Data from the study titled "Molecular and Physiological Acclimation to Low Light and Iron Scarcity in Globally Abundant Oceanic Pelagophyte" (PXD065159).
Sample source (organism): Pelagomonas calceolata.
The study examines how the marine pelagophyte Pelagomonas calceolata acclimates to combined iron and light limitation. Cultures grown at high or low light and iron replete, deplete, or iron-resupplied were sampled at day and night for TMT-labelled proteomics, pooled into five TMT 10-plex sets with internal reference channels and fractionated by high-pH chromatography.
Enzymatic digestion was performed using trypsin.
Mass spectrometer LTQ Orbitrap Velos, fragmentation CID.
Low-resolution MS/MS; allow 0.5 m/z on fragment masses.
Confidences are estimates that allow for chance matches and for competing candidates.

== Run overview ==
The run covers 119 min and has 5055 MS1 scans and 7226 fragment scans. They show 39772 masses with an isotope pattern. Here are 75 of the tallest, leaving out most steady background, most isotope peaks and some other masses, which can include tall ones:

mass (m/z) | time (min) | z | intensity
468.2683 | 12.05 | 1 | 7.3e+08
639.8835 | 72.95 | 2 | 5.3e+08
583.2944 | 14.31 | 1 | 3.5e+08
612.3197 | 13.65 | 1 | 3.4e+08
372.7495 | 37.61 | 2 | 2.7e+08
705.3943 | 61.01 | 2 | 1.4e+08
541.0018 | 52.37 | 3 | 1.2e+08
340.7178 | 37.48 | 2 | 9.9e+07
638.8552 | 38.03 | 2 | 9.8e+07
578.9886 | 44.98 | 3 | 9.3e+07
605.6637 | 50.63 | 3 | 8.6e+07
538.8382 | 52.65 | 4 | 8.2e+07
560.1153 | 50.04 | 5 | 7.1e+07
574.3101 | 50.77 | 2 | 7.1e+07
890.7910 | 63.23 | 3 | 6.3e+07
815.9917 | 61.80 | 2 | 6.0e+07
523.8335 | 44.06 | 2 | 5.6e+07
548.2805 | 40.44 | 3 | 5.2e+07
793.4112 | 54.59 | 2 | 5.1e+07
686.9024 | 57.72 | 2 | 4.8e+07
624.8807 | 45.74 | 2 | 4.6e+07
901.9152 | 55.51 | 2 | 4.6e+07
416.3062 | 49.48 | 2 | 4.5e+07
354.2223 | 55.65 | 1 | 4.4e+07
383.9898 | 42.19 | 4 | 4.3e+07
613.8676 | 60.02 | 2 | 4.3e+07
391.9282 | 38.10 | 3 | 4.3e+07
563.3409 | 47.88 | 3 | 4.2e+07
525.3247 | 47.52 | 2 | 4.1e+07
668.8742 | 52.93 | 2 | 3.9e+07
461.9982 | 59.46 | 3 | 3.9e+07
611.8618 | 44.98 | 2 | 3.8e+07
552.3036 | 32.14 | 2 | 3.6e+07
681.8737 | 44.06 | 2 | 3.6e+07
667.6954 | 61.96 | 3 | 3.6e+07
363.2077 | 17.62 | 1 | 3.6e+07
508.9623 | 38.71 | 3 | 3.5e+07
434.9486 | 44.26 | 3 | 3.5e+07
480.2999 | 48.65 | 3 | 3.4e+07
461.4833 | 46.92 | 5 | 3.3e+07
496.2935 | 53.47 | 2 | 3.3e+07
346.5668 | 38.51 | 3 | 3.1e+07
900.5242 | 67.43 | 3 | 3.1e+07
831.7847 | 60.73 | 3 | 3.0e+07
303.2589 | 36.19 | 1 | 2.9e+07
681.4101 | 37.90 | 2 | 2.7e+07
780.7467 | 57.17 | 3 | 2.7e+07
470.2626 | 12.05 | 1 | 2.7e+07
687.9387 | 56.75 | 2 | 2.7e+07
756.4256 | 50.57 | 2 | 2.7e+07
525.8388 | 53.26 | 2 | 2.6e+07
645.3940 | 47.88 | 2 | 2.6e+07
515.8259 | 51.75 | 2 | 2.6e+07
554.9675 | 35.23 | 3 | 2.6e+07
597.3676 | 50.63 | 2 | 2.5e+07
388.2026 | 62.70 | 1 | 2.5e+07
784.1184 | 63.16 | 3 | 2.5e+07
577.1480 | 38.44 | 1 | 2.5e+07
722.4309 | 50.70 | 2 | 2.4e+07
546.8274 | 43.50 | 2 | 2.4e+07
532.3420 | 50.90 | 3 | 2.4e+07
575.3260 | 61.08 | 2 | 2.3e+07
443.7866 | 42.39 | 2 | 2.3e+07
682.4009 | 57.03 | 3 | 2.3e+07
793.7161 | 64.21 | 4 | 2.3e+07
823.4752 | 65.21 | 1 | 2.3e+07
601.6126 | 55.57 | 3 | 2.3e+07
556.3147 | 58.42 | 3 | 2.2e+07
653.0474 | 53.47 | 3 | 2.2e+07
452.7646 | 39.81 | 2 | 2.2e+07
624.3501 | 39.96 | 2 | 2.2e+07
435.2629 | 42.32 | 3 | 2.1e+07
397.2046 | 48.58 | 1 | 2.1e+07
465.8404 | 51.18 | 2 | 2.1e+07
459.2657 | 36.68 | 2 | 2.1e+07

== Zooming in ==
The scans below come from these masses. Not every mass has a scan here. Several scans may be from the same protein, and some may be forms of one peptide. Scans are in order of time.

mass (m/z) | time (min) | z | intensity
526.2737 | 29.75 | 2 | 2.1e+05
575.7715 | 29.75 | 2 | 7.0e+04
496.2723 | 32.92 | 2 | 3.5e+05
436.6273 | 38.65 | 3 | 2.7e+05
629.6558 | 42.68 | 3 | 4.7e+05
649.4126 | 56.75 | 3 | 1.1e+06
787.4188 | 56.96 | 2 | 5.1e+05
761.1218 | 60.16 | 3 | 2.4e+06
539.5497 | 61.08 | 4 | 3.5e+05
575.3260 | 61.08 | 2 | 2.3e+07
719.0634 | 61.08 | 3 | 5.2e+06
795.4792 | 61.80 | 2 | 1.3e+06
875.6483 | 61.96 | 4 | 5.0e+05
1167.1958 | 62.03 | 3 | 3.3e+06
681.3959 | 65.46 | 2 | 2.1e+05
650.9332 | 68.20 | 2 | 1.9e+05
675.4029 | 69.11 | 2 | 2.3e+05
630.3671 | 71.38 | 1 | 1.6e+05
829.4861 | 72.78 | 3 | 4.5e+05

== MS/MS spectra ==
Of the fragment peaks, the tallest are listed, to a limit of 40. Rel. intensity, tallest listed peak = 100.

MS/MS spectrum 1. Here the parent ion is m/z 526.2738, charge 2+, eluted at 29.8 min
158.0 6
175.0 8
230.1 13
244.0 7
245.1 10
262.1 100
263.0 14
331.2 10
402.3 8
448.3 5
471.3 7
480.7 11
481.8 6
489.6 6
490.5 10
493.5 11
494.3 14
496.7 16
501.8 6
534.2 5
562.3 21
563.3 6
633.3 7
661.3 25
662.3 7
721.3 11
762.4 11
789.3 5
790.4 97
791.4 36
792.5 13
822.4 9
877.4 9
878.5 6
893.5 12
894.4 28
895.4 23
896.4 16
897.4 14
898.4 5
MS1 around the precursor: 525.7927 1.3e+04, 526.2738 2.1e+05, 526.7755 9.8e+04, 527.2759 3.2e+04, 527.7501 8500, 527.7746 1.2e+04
Potential peptides:
1) [TMT6plex]-TAC[Carbamidomethyl]VESR (confident, 99%)
Protein: Dihydrolipoyl dehydrogenase (PCAL00307_LOCUS11496, A0A7S3ZWC8)
Annotated peaks: 158.0 y1-NH3, 175.0 y1, 245.1 y2-NH3, 262.1 y2, 331.2 b1, 402.3 b2, 534.2 a3, 562.3 b3, 563.3 b3 isotope, 661.3 b4, 662.3 b4 isotope, 721.3 y6, 762.4 a5, 790.4 b5, 791.4 b5 isotope, 877.4 b6, 878.5 b6 isotope

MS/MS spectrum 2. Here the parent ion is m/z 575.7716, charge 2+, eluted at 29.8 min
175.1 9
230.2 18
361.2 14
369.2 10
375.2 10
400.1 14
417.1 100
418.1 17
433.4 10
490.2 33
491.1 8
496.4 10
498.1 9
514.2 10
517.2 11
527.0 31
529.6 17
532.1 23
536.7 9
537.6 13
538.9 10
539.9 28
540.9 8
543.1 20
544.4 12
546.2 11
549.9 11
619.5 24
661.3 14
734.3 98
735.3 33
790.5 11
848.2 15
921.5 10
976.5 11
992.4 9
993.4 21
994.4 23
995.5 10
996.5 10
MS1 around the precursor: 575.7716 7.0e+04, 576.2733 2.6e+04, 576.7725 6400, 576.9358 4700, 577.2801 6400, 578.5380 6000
Potential peptides:
1) [TMT6plex]-MEEDNQR (confident, 99%)
Protein: Calmodulin (PCAL00307_LOCUS8149, A0A7S3ZSY1)
Annotated peaks: 175.1 y1, 361.2 b1, 400.1 y3-NH3, 417.1 y3, 418.1 y3 isotope, 490.2 b2, 491.1 b2 isotope, 514.2 y4-H2O, 532.1 y4, 619.5 b3, 661.3 y5, 734.3 b4, 735.3 b4 isotope, 790.5 y6, 848.2 b5, 976.5 b6

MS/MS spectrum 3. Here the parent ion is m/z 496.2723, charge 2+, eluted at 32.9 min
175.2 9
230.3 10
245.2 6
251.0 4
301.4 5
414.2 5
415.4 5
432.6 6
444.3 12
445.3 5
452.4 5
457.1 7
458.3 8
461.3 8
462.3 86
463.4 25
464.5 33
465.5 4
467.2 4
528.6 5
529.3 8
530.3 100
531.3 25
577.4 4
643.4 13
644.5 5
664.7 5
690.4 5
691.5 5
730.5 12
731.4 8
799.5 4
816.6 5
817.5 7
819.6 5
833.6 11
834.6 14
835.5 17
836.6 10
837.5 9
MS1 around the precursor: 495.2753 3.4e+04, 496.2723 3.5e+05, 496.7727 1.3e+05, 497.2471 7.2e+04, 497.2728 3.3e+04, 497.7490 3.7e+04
Potential peptides:
1) [TMT6plex]-ANDLSSR (confident, 99%)
Protein: Kinesin-like protein (PCAL00307_LOCUS3895, A0A7S3ZNH0)
Annotated peaks: 175.2 y1, 245.2 y2-NH3, 301.4 b1, 415.4 b2, 444.3 y4-H2O, 462.3 y4, 463.4 y4 isotope, 530.3 b3, 531.3 b3 isotope, 577.4 y5, 643.4 b4, 644.5 b4 isotope, 730.5 b5, 799.5 b6-H2O, 817.5 b6

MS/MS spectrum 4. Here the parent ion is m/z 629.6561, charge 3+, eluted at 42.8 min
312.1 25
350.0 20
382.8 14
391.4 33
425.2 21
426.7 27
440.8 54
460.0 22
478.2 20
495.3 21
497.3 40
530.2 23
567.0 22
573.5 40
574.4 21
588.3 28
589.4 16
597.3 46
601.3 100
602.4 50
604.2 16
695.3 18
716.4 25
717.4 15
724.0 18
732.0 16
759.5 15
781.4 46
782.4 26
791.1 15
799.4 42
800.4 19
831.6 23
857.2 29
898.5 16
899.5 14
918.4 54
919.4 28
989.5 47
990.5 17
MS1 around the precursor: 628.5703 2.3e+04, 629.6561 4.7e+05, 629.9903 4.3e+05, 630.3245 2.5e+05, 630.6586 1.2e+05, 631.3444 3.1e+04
Potential peptides:
1) [TMT6plex]-EGNAPTVASDQYLHR (confident, 99%)
Protein: RNA helicase (PCAL00307_LOCUS13403, A0A7S4E8S1)
Annotated peaks: 312.1 y2, 425.2 y3, 440.8 b7-H2O(2+), 460.0 y7(2+), 495.3 y8(2+), 530.2 b3, 588.3 y4, 601.3 b4, 602.4 b4 isotope, 716.4 y5, 717.4 y5 isotope, 732.0 b12(2+), 781.4 b6-H2O, 799.4 b6, 800.4 b6 isotope, 857.2 b14(2+), 898.5 b7, 918.4 y7, 919.4 y7 isotope, 989.5 y8, 990.5 y8 isotope

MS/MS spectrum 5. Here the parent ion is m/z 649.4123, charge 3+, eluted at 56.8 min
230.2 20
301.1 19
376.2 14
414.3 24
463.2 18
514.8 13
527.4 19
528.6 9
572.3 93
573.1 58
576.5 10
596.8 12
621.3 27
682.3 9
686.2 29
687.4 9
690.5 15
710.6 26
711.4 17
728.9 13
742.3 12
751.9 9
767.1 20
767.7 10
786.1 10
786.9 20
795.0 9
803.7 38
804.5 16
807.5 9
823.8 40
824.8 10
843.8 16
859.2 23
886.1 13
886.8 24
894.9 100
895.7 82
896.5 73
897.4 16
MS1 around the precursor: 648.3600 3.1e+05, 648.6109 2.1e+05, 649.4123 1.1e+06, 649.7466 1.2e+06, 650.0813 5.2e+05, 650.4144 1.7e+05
Potential peptides:
1) [TMT6plex]-ALIGSK[TMT6plex]DLNLSK[TMT6plex] (confident, 99%)
Protein: RNA helicase (PCAL00307_LOCUS13403, A0A7S4E8S1)
Annotated peaks: 301.1 b1, 376.2 y1, 414.3 b2, 463.2 y2, 514.8 b6(2+), 527.4 b3, 572.3 b7(2+), 576.5 y3, 682.3 y8(2+), 686.2 b9(2+), 690.5 y4, 710.6 y9(2+), 742.3 b10(2+), 767.1 y10(2+), 786.1 b11(2+), 803.7 y5, 804.5 y5 isotope, 823.8 y11(2+)

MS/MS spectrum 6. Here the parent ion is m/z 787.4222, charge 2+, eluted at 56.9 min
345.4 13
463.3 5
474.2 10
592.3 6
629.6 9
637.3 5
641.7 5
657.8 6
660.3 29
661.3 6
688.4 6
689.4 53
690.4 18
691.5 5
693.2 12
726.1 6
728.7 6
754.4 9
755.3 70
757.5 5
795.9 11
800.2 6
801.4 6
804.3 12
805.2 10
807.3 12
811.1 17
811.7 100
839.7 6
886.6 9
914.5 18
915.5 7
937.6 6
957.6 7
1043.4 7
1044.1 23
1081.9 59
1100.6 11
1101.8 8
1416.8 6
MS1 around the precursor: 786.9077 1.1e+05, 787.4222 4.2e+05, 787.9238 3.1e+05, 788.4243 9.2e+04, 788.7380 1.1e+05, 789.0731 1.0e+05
Potential peptides:
1) [TMT6plex]-EDADILAQVQSR (likely, 75%)
Protein: RNA helicase (PCAL00307_LOCUS13403, A0A7S4E8S1), if the peptide is right
Annotated peaks: 474.2 b2, 660.3 b4, 661.3 b4 isotope, 688.4 y6, 755.3 b5-H2O, 801.4 y7, 886.6 b6, 914.5 y8, 915.5 y8 isotope, 957.6 b7, 1100.6 y10, 1101.8 y10 isotope

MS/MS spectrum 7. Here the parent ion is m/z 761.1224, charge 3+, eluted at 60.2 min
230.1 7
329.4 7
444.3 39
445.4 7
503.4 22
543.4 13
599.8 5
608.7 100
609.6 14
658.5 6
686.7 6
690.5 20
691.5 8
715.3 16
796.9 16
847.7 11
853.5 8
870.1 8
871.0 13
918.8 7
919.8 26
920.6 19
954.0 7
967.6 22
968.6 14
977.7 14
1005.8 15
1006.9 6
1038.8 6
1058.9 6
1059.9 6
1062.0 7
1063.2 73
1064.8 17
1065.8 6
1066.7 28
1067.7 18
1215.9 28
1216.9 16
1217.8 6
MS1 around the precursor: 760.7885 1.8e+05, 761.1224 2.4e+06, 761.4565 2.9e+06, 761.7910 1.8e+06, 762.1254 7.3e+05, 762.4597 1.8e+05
Potential peptides:
1) [TMT6plex]-VDVFYGGVPISANK[TMT6plex]K[TMT6plex] (confident, 99%)
Protein: RNA helicase (PCAL00307_LOCUS13403, A0A7S4E8S1)
Annotated peaks: 329.4 b1, 444.3 b2, 445.4 b2 isotope, 503.4 y5(2+), 543.4 b3, 608.7 y7(2+), 686.7 y9(2+), 690.5 b4, 691.5 b4 isotope, 715.3 y10(2+), 796.9 y11(2+), 847.7 y3, 853.5 b5, 870.1 y12(2+), 918.8 y4, 919.8 y13(2+), 967.6 b7, 968.6 b7 isotope, 1005.8 y5, 1006.9 y5 isotope, 1066.7 b8, 1067.7 b8 isotope, 1215.9 y7, 1216.9 y7 isotope

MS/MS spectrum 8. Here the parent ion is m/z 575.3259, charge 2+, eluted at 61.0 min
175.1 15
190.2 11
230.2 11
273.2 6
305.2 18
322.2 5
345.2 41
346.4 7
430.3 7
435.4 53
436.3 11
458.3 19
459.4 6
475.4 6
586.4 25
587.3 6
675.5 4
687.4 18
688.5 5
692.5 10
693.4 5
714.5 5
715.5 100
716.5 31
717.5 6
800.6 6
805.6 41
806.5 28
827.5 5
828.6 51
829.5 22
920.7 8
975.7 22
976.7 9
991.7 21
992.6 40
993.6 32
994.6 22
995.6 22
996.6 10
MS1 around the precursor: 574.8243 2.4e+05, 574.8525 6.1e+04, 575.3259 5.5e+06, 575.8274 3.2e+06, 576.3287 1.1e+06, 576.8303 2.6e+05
Potential peptides:
1) [TMT6plex]-DIQEIFR (confident, 99%)
Protein: RNA helicase (PCAL00307_LOCUS13403, A0A7S4E8S1)
Annotated peaks: 175.1 y1, 305.2 y2-NH3, 322.2 y2, 345.2 b1, 430.3 a2, 435.4 y3, 436.3 y3 isotope, 458.3 b2, 459.4 b2 isotope, 586.4 b3, 587.3 b3 isotope, 675.5 y5-NH3, 687.4 a4, 692.5 y5, 693.4 y5 isotope, 715.5 b4, 716.5 b4 isotope, 800.6 a5, 805.6 y6, 828.6 b5, 829.5 b5 isotope, 975.7 b6, 976.7 b6 isotope

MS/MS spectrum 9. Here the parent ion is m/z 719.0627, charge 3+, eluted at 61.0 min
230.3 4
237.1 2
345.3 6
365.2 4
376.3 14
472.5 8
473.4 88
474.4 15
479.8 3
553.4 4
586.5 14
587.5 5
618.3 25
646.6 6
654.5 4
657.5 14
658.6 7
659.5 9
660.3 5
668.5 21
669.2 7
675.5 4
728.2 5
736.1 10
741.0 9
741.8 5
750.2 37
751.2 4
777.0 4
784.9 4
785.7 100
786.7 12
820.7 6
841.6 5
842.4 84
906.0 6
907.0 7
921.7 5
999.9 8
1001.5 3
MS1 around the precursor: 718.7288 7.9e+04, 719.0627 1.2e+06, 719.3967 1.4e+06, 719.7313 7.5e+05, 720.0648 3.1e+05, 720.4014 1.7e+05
Potential peptides:
1) [TMT6plex]-DIRDASAFETYALPK[TMT6plex] (confident, 99%)
Protein: 40S ribosomal protein S26 (PECAL_6P02650, A0A8J2SZK1)
Annotated peaks: 345.3 b1, 365.2 b4(2+), 376.3 y1, 473.4 y2, 474.4 y2 isotope, 479.8 b7(2+), 553.4 b8(2+), 586.5 y3, 587.5 y3 isotope, 657.5 y4, 658.6 y4 isotope, 659.5 b10-H2O(2+), 668.5 b10(2+), 741.0 b11-H2O(2+), 750.2 b11(2+), 785.7 b12(2+), 820.7 y5, 842.4 b13(2+), 906.0 y14(2+), 921.7 y6

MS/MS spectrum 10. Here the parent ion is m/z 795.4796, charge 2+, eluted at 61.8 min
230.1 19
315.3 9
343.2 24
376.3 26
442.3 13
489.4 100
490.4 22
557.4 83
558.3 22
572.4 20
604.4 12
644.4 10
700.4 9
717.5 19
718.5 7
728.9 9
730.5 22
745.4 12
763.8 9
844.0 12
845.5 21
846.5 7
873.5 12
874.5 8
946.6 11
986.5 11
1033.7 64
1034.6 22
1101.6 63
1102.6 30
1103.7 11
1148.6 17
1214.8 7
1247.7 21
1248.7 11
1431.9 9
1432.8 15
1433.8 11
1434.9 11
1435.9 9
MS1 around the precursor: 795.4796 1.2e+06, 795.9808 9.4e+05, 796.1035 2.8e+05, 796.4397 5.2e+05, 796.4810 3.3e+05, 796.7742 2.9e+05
Potential peptides:
1) [TMT6plex]-IVDSTGALDLK[TMT6plex] (confident, 99%)
Protein: Dihydrolipoyl dehydrogenase (PCAL00307_LOCUS11496, A0A7S3ZWC8)
Annotated peaks: 315.3 a1, 343.2 b1, 376.3 y1, 442.3 b2, 489.4 y2, 490.4 y2 isotope, 557.4 b3, 558.3 b3 isotope, 604.4 y3, 644.4 b4, 700.4 y4-NH3, 717.5 y4, 718.5 y4 isotope, 745.4 b5, 845.5 y6, 846.5 y6 isotope, 873.5 b7, 874.5 b7 isotope, 946.6 y7, 986.5 b8, 1033.7 y8, 1034.6 y8 isotope, 1101.6 b9, 1102.6 b9 isotope, 1148.6 y9, 1214.8 b10, 1247.7 y10, 1248.7 y10 isotope

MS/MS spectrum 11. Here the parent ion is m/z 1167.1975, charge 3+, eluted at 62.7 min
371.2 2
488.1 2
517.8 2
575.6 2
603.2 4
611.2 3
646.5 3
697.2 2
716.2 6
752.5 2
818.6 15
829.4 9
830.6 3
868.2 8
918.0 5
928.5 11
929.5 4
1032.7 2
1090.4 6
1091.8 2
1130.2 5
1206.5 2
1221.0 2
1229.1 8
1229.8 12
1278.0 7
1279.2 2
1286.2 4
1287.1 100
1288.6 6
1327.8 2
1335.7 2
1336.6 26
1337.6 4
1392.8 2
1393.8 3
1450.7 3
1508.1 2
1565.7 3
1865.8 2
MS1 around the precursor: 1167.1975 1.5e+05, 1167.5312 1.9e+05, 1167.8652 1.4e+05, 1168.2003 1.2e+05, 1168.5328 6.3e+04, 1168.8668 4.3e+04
Potential peptides:
1) [Acetyl]-ADAADDDLVDYDDDDVVDQTAADDK[TMT6plex]DAK[TMT6plex] (confident, 99%)
Protein: RNA helicase (PCAL00307_LOCUS13403, A0A7S4E8S1)
Annotated peaks: 371.2 b4, 517.8 y5(2+), 611.2 y7(2+), 646.5 y8(2+), 697.2 y9(2+), 716.2 b7, 818.6 y11(2+), 829.4 b8, 830.6 b8 isotope, 868.2 y12(2+), 928.5 b9, 929.5 b9 isotope, 1032.7 y15(2+), 1090.4 y16(2+), 1206.5 b11, 1229.1 y18(2+), 1336.6 y20(2+), 1508.1 y23(2+)

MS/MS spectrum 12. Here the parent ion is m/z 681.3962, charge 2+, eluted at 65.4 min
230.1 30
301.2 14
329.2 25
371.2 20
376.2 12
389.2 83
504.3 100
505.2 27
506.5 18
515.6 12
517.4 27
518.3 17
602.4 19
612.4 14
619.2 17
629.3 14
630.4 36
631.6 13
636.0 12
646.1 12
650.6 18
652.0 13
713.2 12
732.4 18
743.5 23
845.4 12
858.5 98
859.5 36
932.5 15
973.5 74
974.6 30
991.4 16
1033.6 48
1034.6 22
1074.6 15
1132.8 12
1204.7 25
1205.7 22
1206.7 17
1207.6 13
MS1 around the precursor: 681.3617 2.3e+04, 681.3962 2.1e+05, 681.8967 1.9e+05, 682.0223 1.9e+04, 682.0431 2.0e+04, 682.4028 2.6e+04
Potential peptides:
1) [TMT6plex]-VTSILDDTLR (confident, 99%)
Protein: Major facilitator superfamily (MFS) profile domain-containing protein (PECAL_5P27820, A0A8J2T1W8)
Annotated peaks: 301.2 a1, 329.2 b1, 371.2 y3-H2O, 389.2 y3, 504.3 y4, 505.2 y4 isotope, 517.4 b3 or y9(2+), 602.4 a4, 612.4 b4-H2O, 619.2 y5, 630.4 b4, 631.6 b4 isotope, 732.4 y6, 743.5 b5, 845.4 y7, 858.5 b6, 859.5 b6 isotope, 932.5 y8, 973.5 b7, 974.6 b7 isotope, 1033.6 y9, 1034.6 y9 isotope, 1074.6 b8

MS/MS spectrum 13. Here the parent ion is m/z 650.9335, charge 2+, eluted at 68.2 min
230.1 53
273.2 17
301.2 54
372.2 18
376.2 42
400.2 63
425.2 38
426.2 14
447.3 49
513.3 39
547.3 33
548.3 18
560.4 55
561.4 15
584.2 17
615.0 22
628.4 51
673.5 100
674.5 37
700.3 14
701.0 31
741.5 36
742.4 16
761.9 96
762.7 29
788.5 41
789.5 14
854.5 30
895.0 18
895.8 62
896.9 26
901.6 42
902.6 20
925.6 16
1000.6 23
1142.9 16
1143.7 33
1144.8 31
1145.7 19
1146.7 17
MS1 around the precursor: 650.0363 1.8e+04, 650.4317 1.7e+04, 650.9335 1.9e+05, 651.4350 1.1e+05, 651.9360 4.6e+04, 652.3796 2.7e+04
Potential peptides:
1) [TMT6plex]-AVLDILAK[TMT6plex] (confident, 99%)
Protein: Calmodulin (PCAL00307_LOCUS8149, A0A7S3ZSY1)
Annotated peaks: 273.2 a1, 301.2 b1, 372.2 a2, 376.2 y1, 400.2 b2, 447.3 y2, 513.3 b3, 560.4 y3, 561.4 y3 isotope, 628.4 b4, 673.5 y4, 674.5 y4 isotope, 741.5 b5, 742.4 b5 isotope, 788.5 y5, 789.5 y5 isotope, 854.5 b6, 901.6 y6, 902.6 y6 isotope, 925.6 b7, 1000.6 y7

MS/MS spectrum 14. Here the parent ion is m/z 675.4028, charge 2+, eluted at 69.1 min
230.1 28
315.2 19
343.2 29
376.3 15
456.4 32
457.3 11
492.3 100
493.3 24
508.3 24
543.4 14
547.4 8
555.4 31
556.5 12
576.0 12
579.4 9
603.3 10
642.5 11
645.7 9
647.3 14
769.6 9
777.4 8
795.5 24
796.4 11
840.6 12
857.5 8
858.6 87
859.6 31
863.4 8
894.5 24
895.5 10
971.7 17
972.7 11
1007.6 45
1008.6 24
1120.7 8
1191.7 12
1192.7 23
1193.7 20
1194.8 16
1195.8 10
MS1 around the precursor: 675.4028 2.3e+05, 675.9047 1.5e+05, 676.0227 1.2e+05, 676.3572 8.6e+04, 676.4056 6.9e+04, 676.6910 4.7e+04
Potential peptides:
1) [TMT6plex]-ILVSTDLFGR (confident, 99%)
Protein: RNA helicase (PCAL00307_LOCUS13403, A0A7S4E8S1)
Annotated peaks: 315.2 a1, 343.2 b1, 456.4 b2, 457.3 b2 isotope, 492.3 y4, 493.3 y4 isotope, 555.4 b3, 556.5 b3 isotope, 642.5 b4, 795.5 y7, 796.4 y7 isotope, 840.6 b6-H2O, 858.6 b6, 859.6 b6 isotope, 894.5 y8, 895.5 y8 isotope, 971.7 b7, 972.7 b7 isotope, 1007.6 y9, 1008.6 y9 isotope

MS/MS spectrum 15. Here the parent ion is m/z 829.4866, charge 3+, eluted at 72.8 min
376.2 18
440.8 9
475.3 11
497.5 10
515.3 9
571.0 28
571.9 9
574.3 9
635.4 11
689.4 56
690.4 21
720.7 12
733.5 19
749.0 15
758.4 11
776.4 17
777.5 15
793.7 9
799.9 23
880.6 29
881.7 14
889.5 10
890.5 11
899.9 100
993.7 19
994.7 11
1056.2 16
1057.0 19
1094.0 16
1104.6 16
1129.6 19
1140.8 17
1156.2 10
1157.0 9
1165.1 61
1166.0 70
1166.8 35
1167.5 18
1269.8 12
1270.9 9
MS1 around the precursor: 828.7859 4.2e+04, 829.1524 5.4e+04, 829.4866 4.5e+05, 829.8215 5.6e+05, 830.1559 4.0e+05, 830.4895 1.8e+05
Potential peptides:
1) [TMT6plex]-ASSVDSLTGGIEFLFK[TMT6plex]K[TMT6plex] (confident, 99%)
Protein: Dihydrolipoyl dehydrogenase (PCAL00307_LOCUS11496, A0A7S3ZWC8)
Annotated peaks: 376.2 y1, 440.8 y3(2+), 475.3 b3, 497.5 y4(2+), 515.3 b9-H2O(2+), 571.0 y5(2+) or y11(3+), 574.3 b4, 635.4 y6(2+), 689.4 b5, 690.4 b5 isotope, 720.7 y8(2+), 733.5 y2, 749.0 y9(2+), 758.4 b6-H2O, 776.4 b6, 799.9 y10(2+), 880.6 y3, 881.7 y3 isotope, 889.5 b7, 890.5 y12-H2O(2+), 899.9 y12(2+), 993.7 y4, 994.7 y4 isotope, 1056.2 b16(2+), 1094.0 y16(2+), 1104.6 b10, 1140.8 y5, 1269.8 y6, 1270.9 y6 isotope

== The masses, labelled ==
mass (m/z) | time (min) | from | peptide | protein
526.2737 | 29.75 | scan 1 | [TMT6plex]-TAC[Carbamidomethyl]VESR | Dihydrolipoyl dehydrogenase (A0A7S3ZWC8)
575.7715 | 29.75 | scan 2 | [TMT6plex]-MEEDNQR | Calmodulin (A0A7S3ZSY1)
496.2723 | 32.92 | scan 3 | [TMT6plex]-ANDLSSR | Kinesin-like protein (A0A7S3ZNH0)
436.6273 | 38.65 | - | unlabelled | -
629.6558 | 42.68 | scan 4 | [TMT6plex]-EGNAPTVASDQYLHR | RNA helicase (A0A7S4E8S1)
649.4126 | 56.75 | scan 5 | [TMT6plex]-ALIGSK[TMT6plex]DLNLSK[TMT6plex] | RNA helicase (A0A7S4E8S1)
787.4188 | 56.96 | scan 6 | [TMT6plex]-EDADILAQVQSR (uncertain) | RNA helicase (A0A7S4E8S1), if the peptide is right
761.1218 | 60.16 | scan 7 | [TMT6plex]-VDVFYGGVPISANK[TMT6plex]K[TMT6plex] | RNA helicase (A0A7S4E8S1)
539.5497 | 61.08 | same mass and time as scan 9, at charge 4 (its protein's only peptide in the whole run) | [TMT6plex]-DIRDASAFETYALPK[TMT6plex] | 40S ribosomal protein S26 (A0A8J2SZK1) (rests on one peptide)
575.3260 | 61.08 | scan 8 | [TMT6plex]-DIQEIFR | RNA helicase (A0A7S4E8S1)
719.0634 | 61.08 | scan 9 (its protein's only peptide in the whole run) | [TMT6plex]-DIRDASAFETYALPK[TMT6plex] | 40S ribosomal protein S26 (A0A8J2SZK1) (rests on one peptide)
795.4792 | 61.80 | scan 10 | [TMT6plex]-IVDSTGALDLK[TMT6plex] | Dihydrolipoyl dehydrogenase (A0A7S3ZWC8)
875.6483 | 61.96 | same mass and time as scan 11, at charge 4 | [Acetyl]-ADAADDDLVDYDDDDVVDQTAADDK[TMT6plex]DAK[TMT6plex] | RNA helicase (A0A7S4E8S1)
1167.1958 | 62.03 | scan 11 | [Acetyl]-ADAADDDLVDYDDDDVVDQTAADDK[TMT6plex]DAK[TMT6plex] | RNA helicase (A0A7S4E8S1)
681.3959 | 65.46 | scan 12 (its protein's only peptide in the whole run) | [TMT6plex]-VTSILDDTLR | Major facilitator superfamily (MFS) profile domain-containing protein (A0A8J2T1W8) (rests on one peptide)
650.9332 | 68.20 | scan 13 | [TMT6plex]-AVLDILAK[TMT6plex] | Calmodulin (A0A7S3ZSY1)
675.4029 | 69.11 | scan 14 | [TMT6plex]-ILVSTDLFGR | RNA helicase (A0A7S4E8S1)
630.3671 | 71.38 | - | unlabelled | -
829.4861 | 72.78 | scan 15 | [TMT6plex]-ASSVDSLTGGIEFLFK[TMT6plex]K[TMT6plex] | Dihydrolipoyl dehydrogenase (A0A7S3ZWC8)

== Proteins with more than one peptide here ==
- Scans 1, 10 and 15: 3 peptides of Dihydrolipoyl dehydrogenase (PCAL00307_LOCUS11496, A0A7S3ZWC8). These scans cover residues 77-83, 161-177 and 235-245 of its 541 residues.
- Scans 2 and 13: 2 peptides of Calmodulin (PCAL00307_LOCUS8149, A0A7S3ZSY1). These scans cover residues 1125-1131 and 1383-1390 of its 2631 residues.
- Scans 4, 5, 7, 8, 11 and 14: 6 peptides of RNA helicase (PCAL00307_LOCUS13403, A0A7S4E8S1). These scans cover residues 2-29, 139-153, 172-183, 204-210, 334-343 and 363-377 of its 429 residues. Scan 6 may belong here too.